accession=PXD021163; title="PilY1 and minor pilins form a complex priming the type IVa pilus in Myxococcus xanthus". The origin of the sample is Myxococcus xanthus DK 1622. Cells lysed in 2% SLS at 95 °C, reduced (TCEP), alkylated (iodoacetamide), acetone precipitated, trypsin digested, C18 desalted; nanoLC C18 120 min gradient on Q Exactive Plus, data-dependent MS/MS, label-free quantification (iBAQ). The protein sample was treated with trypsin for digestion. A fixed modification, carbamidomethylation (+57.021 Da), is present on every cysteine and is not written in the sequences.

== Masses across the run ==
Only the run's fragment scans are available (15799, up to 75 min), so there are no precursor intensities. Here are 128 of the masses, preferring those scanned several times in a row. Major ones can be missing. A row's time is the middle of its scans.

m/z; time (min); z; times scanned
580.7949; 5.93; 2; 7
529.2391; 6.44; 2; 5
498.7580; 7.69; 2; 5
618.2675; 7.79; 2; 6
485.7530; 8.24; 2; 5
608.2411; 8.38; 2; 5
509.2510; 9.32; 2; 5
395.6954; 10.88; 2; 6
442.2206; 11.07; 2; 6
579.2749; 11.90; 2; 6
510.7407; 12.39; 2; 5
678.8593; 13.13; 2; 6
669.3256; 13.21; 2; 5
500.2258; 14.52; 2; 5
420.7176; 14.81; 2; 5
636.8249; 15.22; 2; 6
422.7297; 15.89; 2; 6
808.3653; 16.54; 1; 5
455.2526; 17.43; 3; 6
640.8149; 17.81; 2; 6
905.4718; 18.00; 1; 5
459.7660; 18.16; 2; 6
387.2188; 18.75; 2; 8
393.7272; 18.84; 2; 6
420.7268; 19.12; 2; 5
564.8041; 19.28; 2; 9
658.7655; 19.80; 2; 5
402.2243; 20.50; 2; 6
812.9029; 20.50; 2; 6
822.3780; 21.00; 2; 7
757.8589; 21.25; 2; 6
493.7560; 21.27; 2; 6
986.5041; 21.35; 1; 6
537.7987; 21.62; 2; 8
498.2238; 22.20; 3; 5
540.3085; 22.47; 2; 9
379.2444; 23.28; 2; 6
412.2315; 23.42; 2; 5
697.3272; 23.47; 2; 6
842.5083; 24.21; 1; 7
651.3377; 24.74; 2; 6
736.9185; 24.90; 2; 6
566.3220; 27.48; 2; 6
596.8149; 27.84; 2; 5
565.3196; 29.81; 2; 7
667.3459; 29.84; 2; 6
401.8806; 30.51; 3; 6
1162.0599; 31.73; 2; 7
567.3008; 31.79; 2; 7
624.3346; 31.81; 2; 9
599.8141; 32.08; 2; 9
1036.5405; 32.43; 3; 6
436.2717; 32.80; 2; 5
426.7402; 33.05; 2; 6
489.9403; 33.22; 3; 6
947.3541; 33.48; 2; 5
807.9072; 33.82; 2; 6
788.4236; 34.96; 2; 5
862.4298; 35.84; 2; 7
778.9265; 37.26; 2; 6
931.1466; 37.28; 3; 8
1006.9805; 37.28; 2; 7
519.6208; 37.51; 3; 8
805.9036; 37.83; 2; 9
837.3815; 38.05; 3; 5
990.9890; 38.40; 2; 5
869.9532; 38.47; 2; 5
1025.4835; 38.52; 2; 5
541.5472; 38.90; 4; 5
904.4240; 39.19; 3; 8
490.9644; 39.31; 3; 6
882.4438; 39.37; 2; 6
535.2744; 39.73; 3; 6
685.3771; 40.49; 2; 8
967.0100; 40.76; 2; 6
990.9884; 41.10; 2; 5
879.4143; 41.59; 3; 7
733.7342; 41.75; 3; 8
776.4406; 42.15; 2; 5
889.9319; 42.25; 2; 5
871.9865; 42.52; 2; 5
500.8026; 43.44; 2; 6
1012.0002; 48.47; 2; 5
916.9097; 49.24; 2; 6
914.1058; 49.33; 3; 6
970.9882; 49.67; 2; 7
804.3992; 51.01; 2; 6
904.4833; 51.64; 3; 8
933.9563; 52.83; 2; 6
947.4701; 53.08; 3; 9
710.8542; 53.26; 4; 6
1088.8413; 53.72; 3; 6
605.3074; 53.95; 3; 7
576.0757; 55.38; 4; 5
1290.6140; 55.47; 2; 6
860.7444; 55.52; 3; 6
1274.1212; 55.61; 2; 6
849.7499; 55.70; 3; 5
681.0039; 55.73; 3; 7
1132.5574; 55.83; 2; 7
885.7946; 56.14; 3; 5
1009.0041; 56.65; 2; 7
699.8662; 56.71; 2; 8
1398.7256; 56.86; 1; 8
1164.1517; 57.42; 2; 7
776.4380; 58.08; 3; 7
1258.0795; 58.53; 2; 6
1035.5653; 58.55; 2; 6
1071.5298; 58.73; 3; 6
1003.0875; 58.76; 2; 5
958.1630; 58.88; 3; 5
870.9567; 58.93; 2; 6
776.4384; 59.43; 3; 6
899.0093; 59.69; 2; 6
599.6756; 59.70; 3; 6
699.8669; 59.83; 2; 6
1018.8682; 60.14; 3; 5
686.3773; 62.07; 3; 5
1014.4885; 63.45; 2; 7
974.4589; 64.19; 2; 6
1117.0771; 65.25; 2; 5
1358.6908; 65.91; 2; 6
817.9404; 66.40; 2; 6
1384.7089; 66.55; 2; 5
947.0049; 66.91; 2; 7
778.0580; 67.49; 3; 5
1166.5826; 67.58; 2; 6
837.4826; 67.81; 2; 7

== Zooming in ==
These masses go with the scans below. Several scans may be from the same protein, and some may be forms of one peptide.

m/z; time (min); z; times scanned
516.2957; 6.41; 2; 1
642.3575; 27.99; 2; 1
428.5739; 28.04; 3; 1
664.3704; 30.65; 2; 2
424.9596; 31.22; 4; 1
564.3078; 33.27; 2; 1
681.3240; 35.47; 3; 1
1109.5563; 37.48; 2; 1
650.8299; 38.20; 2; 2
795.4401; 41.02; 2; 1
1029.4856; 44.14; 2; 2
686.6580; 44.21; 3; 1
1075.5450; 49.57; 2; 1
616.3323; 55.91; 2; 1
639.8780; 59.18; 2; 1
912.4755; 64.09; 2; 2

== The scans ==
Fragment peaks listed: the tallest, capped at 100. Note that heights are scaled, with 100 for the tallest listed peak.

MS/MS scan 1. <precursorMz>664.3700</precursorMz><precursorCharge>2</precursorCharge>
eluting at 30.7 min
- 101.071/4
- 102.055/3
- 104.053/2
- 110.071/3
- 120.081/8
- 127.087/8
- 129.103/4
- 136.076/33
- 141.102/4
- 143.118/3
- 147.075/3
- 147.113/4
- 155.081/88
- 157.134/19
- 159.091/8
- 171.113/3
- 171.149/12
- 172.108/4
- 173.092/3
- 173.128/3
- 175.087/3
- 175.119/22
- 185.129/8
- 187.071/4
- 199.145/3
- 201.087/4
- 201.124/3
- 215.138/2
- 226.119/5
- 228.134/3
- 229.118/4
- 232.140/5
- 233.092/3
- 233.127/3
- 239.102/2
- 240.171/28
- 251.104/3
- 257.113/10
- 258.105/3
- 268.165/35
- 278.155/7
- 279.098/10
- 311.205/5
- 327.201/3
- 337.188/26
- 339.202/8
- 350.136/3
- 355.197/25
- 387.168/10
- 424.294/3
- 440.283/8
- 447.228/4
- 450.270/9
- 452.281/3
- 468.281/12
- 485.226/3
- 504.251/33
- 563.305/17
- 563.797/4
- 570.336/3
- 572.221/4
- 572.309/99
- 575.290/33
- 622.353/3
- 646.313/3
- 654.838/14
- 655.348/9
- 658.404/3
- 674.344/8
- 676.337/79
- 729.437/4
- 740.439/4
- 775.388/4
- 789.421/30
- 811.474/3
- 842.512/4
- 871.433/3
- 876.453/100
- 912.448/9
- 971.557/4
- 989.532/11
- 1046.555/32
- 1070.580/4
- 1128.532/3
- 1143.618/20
Peak assignments: imm. Q = 101.07 | internal PG-CO = 127.09 | internal GI-CO = 143.12 | internal PG = 155.08 | a2 = 157.13 | internal GI = 171.11 | internal TA = 173.09 | internal IS-CO = 173.13 | y1 = 175.12 | b2 = 185.13 | internal IS = 201.12 | internal LT = 215.14 | internal APG = 226.12 | y2 = 232.14 | internal PGI = 268.17 | a4 = 311.21 | b4 = 339.20 | internal PGIS = 355.20 | a5 = 424.29 | y4 = 447.23 | b5 = 452.28 | internal PGISL = 468.28 | y5 = 504.25 | y12-H2O^2+ = 563.31 | y12-NH3^2+ = 563.80 | y12^2+ = 572.31 | y6 = 575.29 | y7 = 676.34 | y8 = 789.42 | y9 = 876.45 | y10 = 989.53 | y11 = 1046.56 | y12 = 1143.62
Candidates, best first:
1) LAPGISLTAGSQGR | 0.99
From: TonB-dependent receptor (MXAN_6911, Q1CX48)
Looks chimeric with: YDAEAGEFVVHTPTETAR [z=3] - b2 = 279.10 | b3 = 350.14 | y6 = 674.34 | y7 = 775.39 | y8 = 912.45

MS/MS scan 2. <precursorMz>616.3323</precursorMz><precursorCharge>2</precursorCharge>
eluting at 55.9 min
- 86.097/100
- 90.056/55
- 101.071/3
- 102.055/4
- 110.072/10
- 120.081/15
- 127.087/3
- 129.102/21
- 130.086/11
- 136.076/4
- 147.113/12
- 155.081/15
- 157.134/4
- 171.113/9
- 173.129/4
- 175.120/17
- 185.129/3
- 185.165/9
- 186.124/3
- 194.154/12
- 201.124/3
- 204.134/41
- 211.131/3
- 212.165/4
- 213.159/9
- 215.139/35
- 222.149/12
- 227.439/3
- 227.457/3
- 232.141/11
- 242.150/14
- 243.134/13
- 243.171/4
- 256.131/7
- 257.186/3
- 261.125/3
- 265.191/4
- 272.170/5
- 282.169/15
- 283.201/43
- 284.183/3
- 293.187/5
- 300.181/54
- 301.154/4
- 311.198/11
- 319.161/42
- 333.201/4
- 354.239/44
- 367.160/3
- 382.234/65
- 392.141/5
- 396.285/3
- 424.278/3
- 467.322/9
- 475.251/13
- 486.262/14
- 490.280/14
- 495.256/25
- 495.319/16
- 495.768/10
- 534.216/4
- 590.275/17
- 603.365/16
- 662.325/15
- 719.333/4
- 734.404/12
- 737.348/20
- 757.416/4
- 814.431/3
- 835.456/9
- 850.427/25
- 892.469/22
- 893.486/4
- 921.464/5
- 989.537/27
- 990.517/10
Peak assignments: imm. L/I = 86.10 | imm. E = 102.06 | y1 = 175.12 | a2 = 215.14 | b2 = 243.13 | internal PGT = 256.13 | y9-H2O^2+ = 486.26 | y4 = 490.28 | y5 = 603.37 | y6 = 734.40 | y7 = 835.46 | y8 = 892.47 | y9 = 989.54
Candidates, best first:
1) LEPGTMLAMLR | 0.99
From: Multidrug-efflux transporter (MXAN_7119, Q1CWJ1)

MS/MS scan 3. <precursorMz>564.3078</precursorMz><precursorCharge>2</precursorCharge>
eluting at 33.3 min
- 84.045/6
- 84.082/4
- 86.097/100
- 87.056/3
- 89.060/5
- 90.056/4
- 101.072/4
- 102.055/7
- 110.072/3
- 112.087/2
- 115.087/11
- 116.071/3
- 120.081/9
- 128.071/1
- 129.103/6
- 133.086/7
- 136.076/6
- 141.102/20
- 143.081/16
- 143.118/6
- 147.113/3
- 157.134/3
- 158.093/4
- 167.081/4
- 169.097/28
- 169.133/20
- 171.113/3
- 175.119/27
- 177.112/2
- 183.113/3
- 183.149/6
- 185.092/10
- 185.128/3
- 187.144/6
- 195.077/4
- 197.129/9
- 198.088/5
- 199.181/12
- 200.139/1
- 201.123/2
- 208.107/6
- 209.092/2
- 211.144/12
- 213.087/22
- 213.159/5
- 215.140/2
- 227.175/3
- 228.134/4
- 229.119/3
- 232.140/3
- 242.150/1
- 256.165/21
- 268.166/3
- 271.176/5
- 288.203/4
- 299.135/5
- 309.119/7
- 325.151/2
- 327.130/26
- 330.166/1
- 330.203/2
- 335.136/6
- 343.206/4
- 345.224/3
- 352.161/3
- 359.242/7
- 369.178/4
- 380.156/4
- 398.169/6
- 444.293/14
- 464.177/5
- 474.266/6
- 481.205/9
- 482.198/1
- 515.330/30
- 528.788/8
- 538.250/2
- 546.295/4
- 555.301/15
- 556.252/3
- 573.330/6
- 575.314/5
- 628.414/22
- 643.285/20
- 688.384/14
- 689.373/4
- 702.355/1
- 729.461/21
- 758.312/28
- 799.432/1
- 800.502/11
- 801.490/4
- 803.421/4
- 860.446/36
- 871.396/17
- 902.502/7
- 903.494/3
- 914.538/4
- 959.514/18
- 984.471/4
Peak assignments: imm. L/I = 86.10 | imm. R-NH3 = 112.09 | a2 = 141.10 | y1-NH3 = 158.09 | b2 = 169.10 | y1 = 175.12 | b3 = 268.17 | y2-NH3 = 271.18 | y2 = 288.20 | internal DLT = 330.17 | y3 = 359.24 | internal PVGD = 369.18 | y4 = 474.27 | y10^2+ = 528.79 | precursor-H2O^2+ = 555.30 | y5 = 575.31 | y7 = 803.42 | y8 = 860.45 | y9 = 959.51
Candidates, best first:
1) APVGDLTDAIR | 0.99
From: TonB-dependent receptor (MXAN_6911, Q1CX48)

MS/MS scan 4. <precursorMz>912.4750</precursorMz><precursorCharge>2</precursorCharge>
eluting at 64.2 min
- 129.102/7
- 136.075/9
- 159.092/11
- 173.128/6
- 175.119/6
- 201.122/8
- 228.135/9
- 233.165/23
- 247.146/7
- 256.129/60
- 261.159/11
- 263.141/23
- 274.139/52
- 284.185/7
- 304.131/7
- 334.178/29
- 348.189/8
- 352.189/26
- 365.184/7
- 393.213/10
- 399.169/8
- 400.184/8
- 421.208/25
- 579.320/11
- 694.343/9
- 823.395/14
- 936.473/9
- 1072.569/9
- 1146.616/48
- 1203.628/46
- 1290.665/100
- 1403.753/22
Peak assignments: y1-H2O = 129.10 | internal LS-CO = 173.13 | internal LS = 201.12 | internal FL-CO = 233.17 | internal VF = 247.15 | b3-H2O = 256.13 | internal FL = 261.16 | b3 = 274.14 | internal SVF = 334.18 | y3 = 365.18 | a4 = 393.21 | b4 = 421.21 | y5 = 579.32 | y6 = 694.34 | y7 = 823.40 | y8 = 936.47 | y10 = 1146.62 | y11 = 1203.63 | y12 = 1290.67 | y13 = 1403.75
Candidates, best first:
1) SSVFLSGPLIEDTLSMK | 0.99
From: TonB-dependent receptor (MXAN_6911, Q1CX48)

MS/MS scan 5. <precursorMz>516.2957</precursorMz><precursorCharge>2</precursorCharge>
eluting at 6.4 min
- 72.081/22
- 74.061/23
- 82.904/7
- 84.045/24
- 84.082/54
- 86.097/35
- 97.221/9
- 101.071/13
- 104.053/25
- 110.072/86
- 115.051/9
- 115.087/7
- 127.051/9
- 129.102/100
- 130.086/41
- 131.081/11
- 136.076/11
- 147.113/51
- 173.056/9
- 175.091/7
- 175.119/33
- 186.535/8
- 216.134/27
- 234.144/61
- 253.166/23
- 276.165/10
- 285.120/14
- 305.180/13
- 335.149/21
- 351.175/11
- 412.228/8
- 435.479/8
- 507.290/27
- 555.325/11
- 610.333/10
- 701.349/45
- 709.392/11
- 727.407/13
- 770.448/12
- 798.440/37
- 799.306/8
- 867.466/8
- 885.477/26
Peak assignments: imm. V = 72.08 | imm. T = 74.06 | imm. E-H2O = 84.05 | imm. K-NH3 = 84.08 | imm. L/I = 86.10 | y1-H2O = 129.10 | y1-NH3 = 130.09 | y1 = 147.11 | y2-H2O = 216.13 | y2 = 234.14 | b2-NH3 = 253.17 | y3 = 305.18 | precursor-H2O^2+ = 507.29 | b5 = 555.33 | b7-H2O = 709.39 | b7 = 727.41 | a8 = 770.45 | b8 = 798.44 | b9-H2O = 867.47 | b9 = 885.48
Candidates, best first:
1) LRGVEATASK | 0.90
From: TonB-dependent receptor (MXAN_6911, Q1CX48)

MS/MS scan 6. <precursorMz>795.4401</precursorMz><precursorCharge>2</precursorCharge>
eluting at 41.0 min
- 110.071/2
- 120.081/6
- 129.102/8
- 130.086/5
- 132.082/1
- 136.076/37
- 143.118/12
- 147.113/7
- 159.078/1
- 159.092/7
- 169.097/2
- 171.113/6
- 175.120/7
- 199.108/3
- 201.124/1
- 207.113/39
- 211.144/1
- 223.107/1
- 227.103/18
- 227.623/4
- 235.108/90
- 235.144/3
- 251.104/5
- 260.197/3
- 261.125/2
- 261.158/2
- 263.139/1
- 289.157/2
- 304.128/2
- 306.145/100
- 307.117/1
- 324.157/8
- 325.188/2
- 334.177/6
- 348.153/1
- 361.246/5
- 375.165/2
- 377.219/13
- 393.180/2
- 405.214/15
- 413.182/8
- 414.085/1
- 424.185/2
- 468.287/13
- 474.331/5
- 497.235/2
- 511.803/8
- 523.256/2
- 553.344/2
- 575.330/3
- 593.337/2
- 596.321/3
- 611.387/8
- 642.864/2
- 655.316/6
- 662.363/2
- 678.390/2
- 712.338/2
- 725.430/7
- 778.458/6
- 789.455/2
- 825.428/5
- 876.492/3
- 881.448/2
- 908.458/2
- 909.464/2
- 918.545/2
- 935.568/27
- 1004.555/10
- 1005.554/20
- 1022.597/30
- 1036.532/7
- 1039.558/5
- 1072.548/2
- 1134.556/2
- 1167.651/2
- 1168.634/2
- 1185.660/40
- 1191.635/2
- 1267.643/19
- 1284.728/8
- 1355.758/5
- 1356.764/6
Peak assignments: imm. H = 110.07 | y1-H2O = 129.10 | y1-NH3 = 130.09 | imm. Y = 136.08 | internal AV-CO = 143.12 | y1 = 147.11 | internal AV = 171.11 | a2 = 207.11 | internal PI = 211.14 | internal YS-CO = 223.11 | b2 = 235.11 | internal VY-CO = 235.14 | internal YS = 251.10 | y2 = 260.20 | internal VY = 263.14 | b3 = 306.15 | internal PIN = 325.19 | internal YAV = 334.18 | internal YSP = 348.15 | y3 = 361.25 | a4 = 377.22 | b4 = 405.21 | y8^2+ = 468.29 | y4 = 474.33 | y9^2+ = 511.80 | internal PINHL = 575.33 | y10^2+ = 593.34 | y5 = 611.39 | y11^2+ = 642.86 | b6 = 655.32 | y12^2+ = 678.39 | y6 = 725.43 | y8-NH3 = 918.55 | y8 = 935.57 | y9 = 1022.60 | y10-H2O = 1167.65 | y10-NH3 = 1168.63 | y10 = 1185.66 | y11 = 1284.73 | y12 = 1355.76 | y12 iso1 = 1356.76
Candidates, best first:
1) AYAVYSPINHLTLK | 0.99
From: TonB-dependent receptor (MXAN_6911, Q1CX48)

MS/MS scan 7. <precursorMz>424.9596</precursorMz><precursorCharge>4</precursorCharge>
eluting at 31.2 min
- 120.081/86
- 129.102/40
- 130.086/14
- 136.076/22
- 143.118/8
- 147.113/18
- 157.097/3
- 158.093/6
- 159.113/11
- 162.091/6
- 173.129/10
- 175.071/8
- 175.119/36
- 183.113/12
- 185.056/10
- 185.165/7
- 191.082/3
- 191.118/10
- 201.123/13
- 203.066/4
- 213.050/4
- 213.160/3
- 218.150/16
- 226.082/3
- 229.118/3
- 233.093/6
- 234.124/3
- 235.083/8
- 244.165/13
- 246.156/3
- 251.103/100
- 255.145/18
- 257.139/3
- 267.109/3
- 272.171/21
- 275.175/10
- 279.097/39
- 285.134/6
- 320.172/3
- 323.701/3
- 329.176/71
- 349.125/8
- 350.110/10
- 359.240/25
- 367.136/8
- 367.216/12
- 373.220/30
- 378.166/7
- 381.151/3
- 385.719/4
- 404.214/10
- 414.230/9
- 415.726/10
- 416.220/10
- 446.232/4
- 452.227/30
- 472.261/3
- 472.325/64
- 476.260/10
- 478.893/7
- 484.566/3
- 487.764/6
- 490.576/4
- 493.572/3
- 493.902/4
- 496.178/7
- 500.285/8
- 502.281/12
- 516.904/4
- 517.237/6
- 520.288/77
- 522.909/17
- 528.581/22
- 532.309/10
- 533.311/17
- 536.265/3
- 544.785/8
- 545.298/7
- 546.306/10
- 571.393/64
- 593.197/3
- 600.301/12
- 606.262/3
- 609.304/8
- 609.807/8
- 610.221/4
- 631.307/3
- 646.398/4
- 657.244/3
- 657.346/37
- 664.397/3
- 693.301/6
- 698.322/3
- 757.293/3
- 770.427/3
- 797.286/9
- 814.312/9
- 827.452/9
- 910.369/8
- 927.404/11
Peak assignments: imm. F = 120.08 | y1-NH3 = 158.09 | y1 = 175.12 | a2 = 201.12 | b2 = 229.12 | y2-NH3 = 255.15 | y2 = 272.17 | y5-H2O^2+ = 320.17 | y5^2+ = 329.18 | internal DNH = 367.14 | y3 = 373.22 | internal NHE = 381.15 | y6^2+ = 385.72 | y7^2+ = 414.23 | y11^3+ = 452.23 | y8^2+ = 487.76 | internal DNHE = 496.18 | y4-H2O = 502.28 | y4 = 520.29 | y13^3+ = 528.58 | y9^2+ = 544.79 | y10-H2O^2+ = 600.30 | y10^2+ = 609.30 | y10^2+ iso1 = 609.81 | y5 = 657.35 | y6 = 770.43 | y7 = 827.45 | b8-NH3 = 910.37
Candidates, best first:
1) LDNHENFGLHFTPR | 0.99
From: TonB-dependent receptor (MXAN_6911, Q1CX48)

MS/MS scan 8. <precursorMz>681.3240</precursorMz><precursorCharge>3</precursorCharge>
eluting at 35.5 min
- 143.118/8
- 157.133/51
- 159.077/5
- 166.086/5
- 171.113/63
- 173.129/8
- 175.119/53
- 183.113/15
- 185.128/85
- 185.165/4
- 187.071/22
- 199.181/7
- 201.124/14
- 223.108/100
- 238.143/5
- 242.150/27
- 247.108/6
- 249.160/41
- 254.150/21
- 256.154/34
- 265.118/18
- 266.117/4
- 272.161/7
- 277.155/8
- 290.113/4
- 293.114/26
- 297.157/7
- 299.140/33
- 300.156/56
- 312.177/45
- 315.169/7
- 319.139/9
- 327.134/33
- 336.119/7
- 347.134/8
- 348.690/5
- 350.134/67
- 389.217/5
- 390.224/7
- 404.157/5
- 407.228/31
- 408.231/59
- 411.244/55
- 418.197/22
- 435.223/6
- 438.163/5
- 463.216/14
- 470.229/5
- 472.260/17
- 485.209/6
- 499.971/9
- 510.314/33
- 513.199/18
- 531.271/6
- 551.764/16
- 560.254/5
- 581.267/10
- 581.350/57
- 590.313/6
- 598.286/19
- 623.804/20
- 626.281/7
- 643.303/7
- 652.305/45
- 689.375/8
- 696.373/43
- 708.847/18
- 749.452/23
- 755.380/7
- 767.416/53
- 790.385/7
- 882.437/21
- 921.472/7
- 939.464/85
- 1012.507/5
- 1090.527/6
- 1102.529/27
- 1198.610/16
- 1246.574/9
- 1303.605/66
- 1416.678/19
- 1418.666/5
Peak assignments: a2 = 143.12 | internal GE-CO = 159.08 | b2 = 171.11 | y1 = 175.12 | internal GE = 187.07 | internal YI-CO = 249.16 | internal EY-CO = 265.12 | a3 = 272.16 | internal YI = 277.16 | internal EY = 293.11 | internal YY-CO = 299.14 | b3 = 300.16 | y2 = 312.18 | internal YY = 327.13 | internal YGD = 336.12 | y6^2+ = 348.69 | internal GEY = 350.13 | y3 = 411.24 | a4 = 435.22 | b4 = 463.22 | y9^2+ = 470.23 | y4 = 510.31 | internal GEYY = 513.20 | y10^2+ = 551.76 | y5 = 581.35 | a5 = 598.29 | y12^2+ = 623.80 | b5 = 626.28 | y13-H2O^2+ = 643.30 | y13^2+ = 652.31 | y6 = 696.37 | y14^2+ = 708.85 | y7 = 767.42 | y15^2+ = 790.39 | y8 = 882.44 | y9 = 939.46 | y10 = 1102.53 | y12 = 1246.57 | y13 = 1303.61 | y14 = 1416.68
Candidates, best first:
1) IGEYYIGGSYGDADAVVHR | 0.99
From: TonB-dependent receptor (MXAN_6911, Q1CX48)

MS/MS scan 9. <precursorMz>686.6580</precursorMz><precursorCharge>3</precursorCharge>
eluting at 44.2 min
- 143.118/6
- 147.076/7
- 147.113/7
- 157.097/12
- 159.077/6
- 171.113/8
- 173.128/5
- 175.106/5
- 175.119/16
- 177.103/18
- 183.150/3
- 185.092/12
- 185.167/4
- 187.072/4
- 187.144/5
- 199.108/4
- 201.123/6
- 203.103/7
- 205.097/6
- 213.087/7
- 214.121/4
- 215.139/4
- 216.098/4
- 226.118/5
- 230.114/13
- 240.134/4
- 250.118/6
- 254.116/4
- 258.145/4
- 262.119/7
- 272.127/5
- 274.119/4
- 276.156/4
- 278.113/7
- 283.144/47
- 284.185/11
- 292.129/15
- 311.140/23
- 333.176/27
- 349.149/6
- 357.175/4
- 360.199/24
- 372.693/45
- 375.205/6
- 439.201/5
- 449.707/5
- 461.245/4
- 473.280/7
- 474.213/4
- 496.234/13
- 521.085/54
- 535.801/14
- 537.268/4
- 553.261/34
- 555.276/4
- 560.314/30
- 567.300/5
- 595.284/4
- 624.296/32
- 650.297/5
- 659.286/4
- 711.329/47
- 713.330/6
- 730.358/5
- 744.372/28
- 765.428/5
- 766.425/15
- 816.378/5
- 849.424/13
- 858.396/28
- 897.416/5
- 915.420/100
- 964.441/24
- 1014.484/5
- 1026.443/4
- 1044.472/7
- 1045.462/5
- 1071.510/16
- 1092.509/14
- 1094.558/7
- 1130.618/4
Peak assignments: y1 = 147.11 | internal GV = 157.10 | internal GT = 159.08 | internal GF-CO = 177.10 | internal GE = 187.07 | internal GF = 205.10 | internal GVG = 214.12 | internal SAG = 216.10 | internal GTA = 230.11 | y2-H2O = 258.15 | y2 = 276.16 | internal GYG = 278.11 | a2 = 283.14 | internal YQ = 292.13 | b2 = 311.14 | y3 = 333.18 | internal YQG = 349.15 | y9-NH3^2+ = 449.71 | y4 = 496.23 | y5 = 553.26 | y6 = 624.30 | b5 = 659.29 | y7 = 711.33 | y8 = 858.40 | y9-H2O = 897.42 | y9 = 915.42 | y10 = 1014.48 | b10 = 1044.47 | y11 = 1071.51
Candidates, best first:
1) YFYQGVGTAGVGFSAGYGEK | 0.99
From: Outer membrane protein beta-barrel domain-containing protein (MXAN_2562, Q1D992)

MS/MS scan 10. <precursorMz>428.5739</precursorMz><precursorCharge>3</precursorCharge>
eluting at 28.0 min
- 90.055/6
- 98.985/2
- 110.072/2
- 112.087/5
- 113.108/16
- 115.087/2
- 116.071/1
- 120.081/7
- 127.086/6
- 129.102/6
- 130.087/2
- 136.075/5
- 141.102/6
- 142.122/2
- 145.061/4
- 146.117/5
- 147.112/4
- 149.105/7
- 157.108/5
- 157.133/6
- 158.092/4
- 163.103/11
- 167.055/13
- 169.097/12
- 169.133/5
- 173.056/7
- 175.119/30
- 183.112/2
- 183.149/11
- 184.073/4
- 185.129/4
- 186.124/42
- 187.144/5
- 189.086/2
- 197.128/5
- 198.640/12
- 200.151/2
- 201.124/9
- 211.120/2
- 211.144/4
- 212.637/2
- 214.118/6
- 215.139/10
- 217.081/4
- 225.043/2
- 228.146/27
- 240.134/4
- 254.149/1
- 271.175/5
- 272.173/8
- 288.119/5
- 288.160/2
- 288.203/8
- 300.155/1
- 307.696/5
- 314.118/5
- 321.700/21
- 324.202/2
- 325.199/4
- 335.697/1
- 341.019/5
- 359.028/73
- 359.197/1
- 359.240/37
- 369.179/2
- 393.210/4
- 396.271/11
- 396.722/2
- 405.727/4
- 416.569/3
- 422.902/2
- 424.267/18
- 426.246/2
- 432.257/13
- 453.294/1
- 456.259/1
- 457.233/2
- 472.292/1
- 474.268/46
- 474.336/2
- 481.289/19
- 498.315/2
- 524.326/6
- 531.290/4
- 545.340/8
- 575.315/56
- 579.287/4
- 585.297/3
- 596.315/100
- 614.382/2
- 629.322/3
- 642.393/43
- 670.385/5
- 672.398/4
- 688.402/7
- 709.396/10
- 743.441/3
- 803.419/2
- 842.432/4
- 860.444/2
Against scan 3, this peptide measures about 156.10 Da heavier. Recurring here: that scan's y1, y2, y3, y4, y5, y7 and y8. Shifted by that mass: scan 3's b2 to 325.20 (b3 here), b3 to 424.27 (b4 here).
Peak assignments: imm. R-NH3 = 112.09 | internal AP-CO = 141.10 | internal GD-CO = 145.06 | y1-H2O = 157.11 | internal AI-CO = 157.13 | y1-NH3 = 158.09 | b3^2+ = 163.10 | internal AP = 169.10 | internal PV-CO = 169.13 | internal GD = 173.06 | y1 = 175.12 | internal AI = 185.13 | internal LT-CO = 187.14 | internal TD-CO = 189.09 | internal PV = 197.13 | a2 = 200.15 | b2-NH3 = 211.12 | b4^2+ = 212.64 | internal LT = 215.14 | internal TD = 217.08 | b2 = 228.15 | internal PVG = 254.15 | y2-NH3 = 271.18 | internal TDA = 288.12 | y5^2+ = 288.16 | y2 = 288.20 | internal DAI = 300.16 | b3 = 325.20 | y6-H2O^2+ = 335.70 | y3 = 359.24 | internal PVGD = 369.18 | y7-H2O^2+ = 393.21 | a4 = 396.27 | b8-H2O^2+ = 396.72 | b8^2+ = 405.73 | precursor-NH3^3+ = 422.90 | b4 = 424.27 | a5 = 453.29 | y4-H2O = 456.26 | y4 = 474.27 | b5 = 481.29 | y5 = 575.32 | b6-NH3 = 579.29 | b6 = 596.32 | y6-H2O = 670.39 | y6 = 688.40 | b7 = 709.40 | y7 = 803.42 | y8-H2O = 842.43 | y8 = 860.44
Candidates, best first:
1) RAPVGDLTDAIR | 0.99
From: TonB-dependent receptor (MXAN_6911, Q1CX48)

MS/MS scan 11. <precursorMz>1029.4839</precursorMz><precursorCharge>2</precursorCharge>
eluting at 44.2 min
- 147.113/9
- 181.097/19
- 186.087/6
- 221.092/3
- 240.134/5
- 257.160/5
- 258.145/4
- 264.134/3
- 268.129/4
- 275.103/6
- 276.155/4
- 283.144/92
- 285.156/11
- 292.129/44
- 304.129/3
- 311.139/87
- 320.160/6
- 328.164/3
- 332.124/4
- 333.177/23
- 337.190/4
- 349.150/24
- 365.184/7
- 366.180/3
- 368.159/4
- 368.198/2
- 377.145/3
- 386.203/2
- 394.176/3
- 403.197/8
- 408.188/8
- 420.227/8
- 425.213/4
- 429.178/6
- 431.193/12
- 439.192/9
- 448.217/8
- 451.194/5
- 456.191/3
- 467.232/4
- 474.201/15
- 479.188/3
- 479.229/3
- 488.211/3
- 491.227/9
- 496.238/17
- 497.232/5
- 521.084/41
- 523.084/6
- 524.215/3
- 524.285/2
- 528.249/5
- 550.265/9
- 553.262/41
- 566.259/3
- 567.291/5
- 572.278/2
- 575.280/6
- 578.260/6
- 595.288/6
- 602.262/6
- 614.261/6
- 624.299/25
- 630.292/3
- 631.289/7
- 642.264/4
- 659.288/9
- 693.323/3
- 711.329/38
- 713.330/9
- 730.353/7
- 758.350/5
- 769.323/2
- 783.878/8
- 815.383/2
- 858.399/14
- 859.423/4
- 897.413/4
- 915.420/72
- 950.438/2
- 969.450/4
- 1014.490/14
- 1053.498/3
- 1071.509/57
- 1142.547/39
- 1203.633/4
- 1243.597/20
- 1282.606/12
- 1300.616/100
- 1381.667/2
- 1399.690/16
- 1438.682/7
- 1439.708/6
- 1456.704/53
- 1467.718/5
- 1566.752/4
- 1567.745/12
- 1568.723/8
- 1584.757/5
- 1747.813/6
The same neutral mass as scan 9, in a different charge state and at about the same time. The peaks in common include scan 9's y4, y5, y6, y7, y8, y9, y10 and y11.
Peak assignments: y1 = 147.11 | internal QG = 186.09 | internal GY = 221.09 | y2-H2O = 258.15 | internal YQ-CO = 264.13 | y2 = 276.16 | a2 = 283.14 | internal QGV = 285.16 | internal YQ = 292.13 | b2 = 311.14 | y3 = 333.18 | internal YQG = 349.15 | internal YQGV = 448.22 | b3-H2O = 456.19 | b3 = 474.20 | y4 = 496.24 | y5 = 553.26 | b4 = 602.26 | y6 = 624.30 | a5 = 631.29 | b5 = 659.29 | y7-H2O = 693.32 | y7 = 711.33 | a6 = 730.35 | b6 = 758.35 | y17-H2O^2+ = 783.88 | y8 = 858.40 | y9-H2O = 897.41 | y9 = 915.42 | b9-H2O = 969.45 | y10 = 1014.49 | y11-H2O = 1053.50 | y11 = 1071.51 | y12 = 1142.55 | y13 = 1243.60 | y14-H2O = 1282.61 | y14 = 1300.62 | y15-H2O = 1381.67 | y15 = 1399.69 | y16 = 1456.70 | y17-H2O = 1566.75 | y17-NH3 = 1567.75 | y17 = 1584.76 | y18 = 1747.81
Candidates, best first:
1) YFYQGVGTAGVGFSAGYGEK | 0.99
From: Outer membrane protein beta-barrel domain-containing protein (MXAN_2562, Q1D992)

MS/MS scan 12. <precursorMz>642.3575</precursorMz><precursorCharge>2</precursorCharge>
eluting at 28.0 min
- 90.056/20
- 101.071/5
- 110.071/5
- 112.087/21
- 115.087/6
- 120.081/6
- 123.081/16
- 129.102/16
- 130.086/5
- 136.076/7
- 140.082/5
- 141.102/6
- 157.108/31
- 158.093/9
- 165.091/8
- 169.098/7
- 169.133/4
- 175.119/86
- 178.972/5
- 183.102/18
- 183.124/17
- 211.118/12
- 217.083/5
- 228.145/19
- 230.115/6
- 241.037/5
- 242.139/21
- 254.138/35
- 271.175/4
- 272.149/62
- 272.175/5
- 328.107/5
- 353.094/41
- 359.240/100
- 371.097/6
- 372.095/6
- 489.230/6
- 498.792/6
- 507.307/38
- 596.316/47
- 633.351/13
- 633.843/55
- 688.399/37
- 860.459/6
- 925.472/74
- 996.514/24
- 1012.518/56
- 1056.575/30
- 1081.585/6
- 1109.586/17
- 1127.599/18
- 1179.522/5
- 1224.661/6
The same neutral mass as scan 10, in a different charge state and at about the same time. The peaks in common include scan 10's b2, b6, y1, y3, y6 and y8.
Peak assignments: imm. R-NH3 = 112.09 | internal AP-CO = 141.10 | y1-H2O = 157.11 | y1-NH3 = 158.09 | internal AP = 169.10 | y1 = 175.12 | b2-NH3 = 211.12 | internal TD = 217.08 | b2 = 228.15 | y2-NH3 = 271.18 | y3 = 359.24 | b6 = 596.32 | precursor-H2O^2+ = 633.35 | precursor-NH3^2+ = 633.84 | y6 = 688.40 | y8 = 860.46 | b9 = 925.47 | b10 = 996.51 | y10 = 1056.58 | b11 = 1109.59 | y11 = 1127.60
Candidates, best first:
1) RAPVGDLTDAIR | 0.99
From: TonB-dependent receptor (MXAN_6911, Q1CX48)

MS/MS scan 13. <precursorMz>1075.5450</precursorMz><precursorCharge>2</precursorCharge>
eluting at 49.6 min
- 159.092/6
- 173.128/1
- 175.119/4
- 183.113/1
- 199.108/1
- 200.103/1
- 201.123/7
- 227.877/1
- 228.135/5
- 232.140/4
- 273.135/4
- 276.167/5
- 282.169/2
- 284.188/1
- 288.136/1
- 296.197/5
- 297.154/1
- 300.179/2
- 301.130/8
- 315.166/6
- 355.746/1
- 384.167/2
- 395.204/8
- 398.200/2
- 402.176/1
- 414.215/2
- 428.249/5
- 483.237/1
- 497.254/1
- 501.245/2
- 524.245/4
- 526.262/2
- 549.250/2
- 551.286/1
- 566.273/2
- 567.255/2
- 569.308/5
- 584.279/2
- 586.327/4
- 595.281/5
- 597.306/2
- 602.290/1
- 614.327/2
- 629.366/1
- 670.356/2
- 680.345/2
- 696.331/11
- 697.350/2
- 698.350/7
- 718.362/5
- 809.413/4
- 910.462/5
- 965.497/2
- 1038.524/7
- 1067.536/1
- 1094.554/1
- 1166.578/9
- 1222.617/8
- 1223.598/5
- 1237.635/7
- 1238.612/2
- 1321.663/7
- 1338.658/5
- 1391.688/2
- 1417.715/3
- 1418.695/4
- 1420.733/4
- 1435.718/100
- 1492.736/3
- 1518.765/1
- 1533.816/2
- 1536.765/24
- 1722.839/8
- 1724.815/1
Peak assignments: imm. W = 159.09 | a2 = 173.13 | y1 = 175.12 | b2-H2O = 183.11 | internal TP = 199.11 | internal AQ = 200.10 | b2 = 201.12 | internal LN = 228.14 | y2 = 232.14 | internal NW-CO = 273.14 | internal WT = 288.14 | b3-H2O = 296.20 | internal SLN-H2O = 297.15 | internal NW = 301.13 | internal SLN = 315.17 | internal NWT-H2O = 384.17 | y3 = 395.20 | internal PTAQ = 398.20 | internal NWT = 402.18 | internal LNW = 414.22 | b4 = 428.25 | internal SLNW = 501.25 | y4 = 524.25 | internal PTAQQ = 526.26 | y5 = 595.28 | b5-NH3 = 597.31 | b5 = 614.33 | y6 = 696.33 | b6-NH3 = 698.35 | y13^2+ = 718.36 | y7 = 809.41 | y8 = 910.46 | y9 = 1038.52 | b10-H2O = 1094.55 | y10 = 1166.58 | b11-H2O = 1222.62 | b11-NH3 = 1223.60 | y12 = 1338.66 | y13-H2O = 1417.72 | y13-NH3 = 1418.70 | y13 = 1435.72 | y14-H2O = 1518.77 | y14 = 1536.77 | y15 = 1722.84
Candidates, best first:
1) LSLNWTPTAQQTITAEYGR | 0.99
From: TonB-dependent receptor (MXAN_6911, Q1CX48)

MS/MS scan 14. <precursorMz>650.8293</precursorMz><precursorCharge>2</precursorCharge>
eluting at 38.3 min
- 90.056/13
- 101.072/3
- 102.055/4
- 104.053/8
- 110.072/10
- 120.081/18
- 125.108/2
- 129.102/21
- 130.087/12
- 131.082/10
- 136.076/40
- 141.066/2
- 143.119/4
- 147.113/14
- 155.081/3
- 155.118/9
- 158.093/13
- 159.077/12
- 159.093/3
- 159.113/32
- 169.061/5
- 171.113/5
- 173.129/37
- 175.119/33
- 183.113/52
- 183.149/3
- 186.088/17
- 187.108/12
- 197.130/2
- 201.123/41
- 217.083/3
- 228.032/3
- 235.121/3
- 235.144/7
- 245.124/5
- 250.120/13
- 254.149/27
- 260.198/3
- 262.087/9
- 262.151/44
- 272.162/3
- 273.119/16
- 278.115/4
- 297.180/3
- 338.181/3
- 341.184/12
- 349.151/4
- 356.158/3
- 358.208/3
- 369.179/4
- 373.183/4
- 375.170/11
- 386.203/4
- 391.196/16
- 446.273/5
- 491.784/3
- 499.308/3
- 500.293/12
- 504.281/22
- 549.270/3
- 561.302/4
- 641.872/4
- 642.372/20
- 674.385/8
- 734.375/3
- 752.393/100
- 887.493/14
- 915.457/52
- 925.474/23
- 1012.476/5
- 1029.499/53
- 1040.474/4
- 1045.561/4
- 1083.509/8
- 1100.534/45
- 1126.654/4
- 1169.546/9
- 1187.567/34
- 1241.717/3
Peak assignments: imm. E = 102.06 | imm. F = 120.08 | internal SA-CO = 131.08 | imm. Y = 136.08 | internal SA-H2O = 141.07 | y1-NH3 = 158.09 | internal SA = 159.08 | a2 = 173.13 | y1 = 175.12 | b2-H2O = 183.11 | internal AN = 186.09 | b2 = 201.12 | internal ES = 217.08 | y2-NH3 = 245.12 | internal NY-CO = 250.12 | b3-H2O = 254.15 | y2 = 262.15 | b3 = 272.16 | internal SAN = 273.12 | internal NY = 278.12 | internal ANY = 349.15 | a4 = 358.21 | b4-NH3 = 369.18 | y3-H2O = 373.18 | b4 = 386.20 | y3 = 391.20 | y4 = 504.28 | b5 = 549.27 | y6-H2O = 734.38 | y6 = 752.39 | y7 = 915.46 | y8-NH3 = 1012.48 | y8 = 1029.50 | y9-NH3 = 1083.51 | y9 = 1100.53 | y10-H2O = 1169.55 | y10 = 1187.57
Candidates, best first:
1) LSANYTFLESR | 0.99
From: TonB-dependent receptor (MXAN_6911, Q1CX48)

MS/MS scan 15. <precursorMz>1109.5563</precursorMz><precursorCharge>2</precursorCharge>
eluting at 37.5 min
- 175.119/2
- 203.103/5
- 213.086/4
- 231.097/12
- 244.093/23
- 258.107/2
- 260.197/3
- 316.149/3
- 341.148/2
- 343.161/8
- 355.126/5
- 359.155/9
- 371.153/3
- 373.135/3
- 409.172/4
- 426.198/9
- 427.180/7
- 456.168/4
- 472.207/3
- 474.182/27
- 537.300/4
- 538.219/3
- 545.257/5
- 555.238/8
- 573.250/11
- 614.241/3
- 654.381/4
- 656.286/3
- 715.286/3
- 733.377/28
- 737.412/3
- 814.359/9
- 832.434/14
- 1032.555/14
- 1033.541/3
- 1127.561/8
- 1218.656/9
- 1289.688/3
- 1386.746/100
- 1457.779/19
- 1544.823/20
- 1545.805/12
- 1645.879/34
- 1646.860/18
Peak assignments: a2 = 203.10 | b2-H2O = 213.09 | b2 = 231.10 | internal QD = 244.09 | internal EQ = 258.11 | y2 = 260.20 | internal DVT = 316.15 | b3-H2O = 341.15 | internal QDV = 343.16 | internal EQD-H2O = 355.13 | b3 = 359.16 | internal EQD = 373.14 | b4-H2O = 456.17 | internal EQDV = 472.21 | b4 = 474.18 | a5 = 545.26 | b5-H2O = 555.24 | b5 = 573.25 | b6-H2O = 656.29 | y6 = 733.38 | b8-H2O = 814.36 | y7 = 832.43 | y9 = 1032.56 | y11 = 1218.66 | y12 = 1289.69 | y13 = 1386.75 | y14 = 1457.78 | y15 = 1544.82 | y16 = 1645.88
Candidates, best first:
1) TEQDVTSAPASVTVVTQEDLK | 0.99
From: TonB-dependent receptor (MXAN_6911, Q1CX48)

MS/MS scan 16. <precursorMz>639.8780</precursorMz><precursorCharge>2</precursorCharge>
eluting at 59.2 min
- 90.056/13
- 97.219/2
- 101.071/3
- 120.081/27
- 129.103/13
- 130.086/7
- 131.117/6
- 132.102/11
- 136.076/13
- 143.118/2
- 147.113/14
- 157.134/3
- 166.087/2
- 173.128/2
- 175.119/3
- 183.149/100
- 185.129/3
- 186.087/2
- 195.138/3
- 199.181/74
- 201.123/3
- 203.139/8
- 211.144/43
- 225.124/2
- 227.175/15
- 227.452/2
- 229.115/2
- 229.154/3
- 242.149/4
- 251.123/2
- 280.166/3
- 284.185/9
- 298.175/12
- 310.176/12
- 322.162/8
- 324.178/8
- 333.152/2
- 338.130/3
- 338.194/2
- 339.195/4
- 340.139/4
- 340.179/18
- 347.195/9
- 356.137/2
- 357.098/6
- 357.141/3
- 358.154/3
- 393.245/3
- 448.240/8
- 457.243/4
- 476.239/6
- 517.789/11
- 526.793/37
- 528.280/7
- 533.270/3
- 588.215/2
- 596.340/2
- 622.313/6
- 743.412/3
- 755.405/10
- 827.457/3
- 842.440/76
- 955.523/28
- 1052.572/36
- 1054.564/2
Peak assignments: imm. F = 120.08 | y1-H2O = 129.10 | y1-NH3 = 130.09 | imm. Y = 136.08 | y1 = 147.11 | internal LS-CO = 173.13 | internal IP-CO = 183.15 | internal NA = 186.09 | a2 = 199.18 | internal LS = 201.12 | internal IP = 211.14 | b2 = 227.18 | internal PLS-H2O = 280.17 | internal PLS = 298.18 | y2 = 310.18 | y3 = 457.24 | y9-H2O^2+ = 517.79 | y9^2+ = 526.79 | y4 = 528.28 | internal PLSLNA = 596.34 | y6 = 755.41 | y7 = 842.44 | y8 = 955.52 | y9 = 1052.57
Candidates, best first:
1) LIPLSLNAFYK | 0.99
From: Outer membrane protein beta-barrel domain-containing protein (MXAN_2562, Q1D992)

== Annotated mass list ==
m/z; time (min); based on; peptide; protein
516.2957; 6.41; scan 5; LRGVEATASK; TonB-dependent receptor (Q1CX48)
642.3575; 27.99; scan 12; RAPVGDLTDAIR; TonB-dependent receptor (Q1CX48)
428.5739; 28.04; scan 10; RAPVGDLTDAIR; TonB-dependent receptor (Q1CX48)
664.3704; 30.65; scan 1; LAPGISLTAGSQGR; TonB-dependent receptor (Q1CX48)
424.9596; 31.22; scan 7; LDNHENFGLHFTPR; TonB-dependent receptor (Q1CX48)
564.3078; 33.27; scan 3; APVGDLTDAIR; TonB-dependent receptor (Q1CX48)
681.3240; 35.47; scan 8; IGEYYIGGSYGDADAVVHR; TonB-dependent receptor (Q1CX48)
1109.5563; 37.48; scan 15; TEQDVTSAPASVTVVTQEDLK; TonB-dependent receptor (Q1CX48)
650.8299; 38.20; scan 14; LSANYTFLESR; TonB-dependent receptor (Q1CX48)
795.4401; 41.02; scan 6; AYAVYSPINHLTLK; TonB-dependent receptor (Q1CX48)
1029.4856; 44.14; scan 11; YFYQGVGTAGVGFSAGYGEK; Outer membrane protein beta-barrel domain-containing protein (Q1D992)
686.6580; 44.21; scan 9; YFYQGVGTAGVGFSAGYGEK; Outer membrane protein beta-barrel domain-containing protein (Q1D992)
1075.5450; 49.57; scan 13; LSLNWTPTAQQTITAEYGR; TonB-dependent receptor (Q1CX48)
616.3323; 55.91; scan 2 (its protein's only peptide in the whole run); LEPGTMLAMLR; Multidrug-efflux transporter (Q1CWJ1) (rests on one peptide)
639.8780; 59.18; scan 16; LIPLSLNAFYK; Outer membrane protein beta-barrel domain-containing protein (Q1D992)
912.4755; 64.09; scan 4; SSVFLSGPLIEDTLSMK; TonB-dependent receptor (Q1CX48)

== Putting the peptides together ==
- Scans 1, 3, 4, 5, 6, 7, 8, 10, 12, 13, 14 and 15: 11 peptides of TonB-dependent receptor (MXAN_6911, Q1CX48). These scans cover residues 47-93, 193-209, 264-282, 288-306, 406-433, 535-544 and 552-562 of its 664 residues.
- Scans 9, 11 and 16: 2 peptides of Outer membrane protein beta-barrel domain-containing protein (MXAN_2562, Q1D992). These scans cover residues 99-118 and 138-148 of its 260 residues.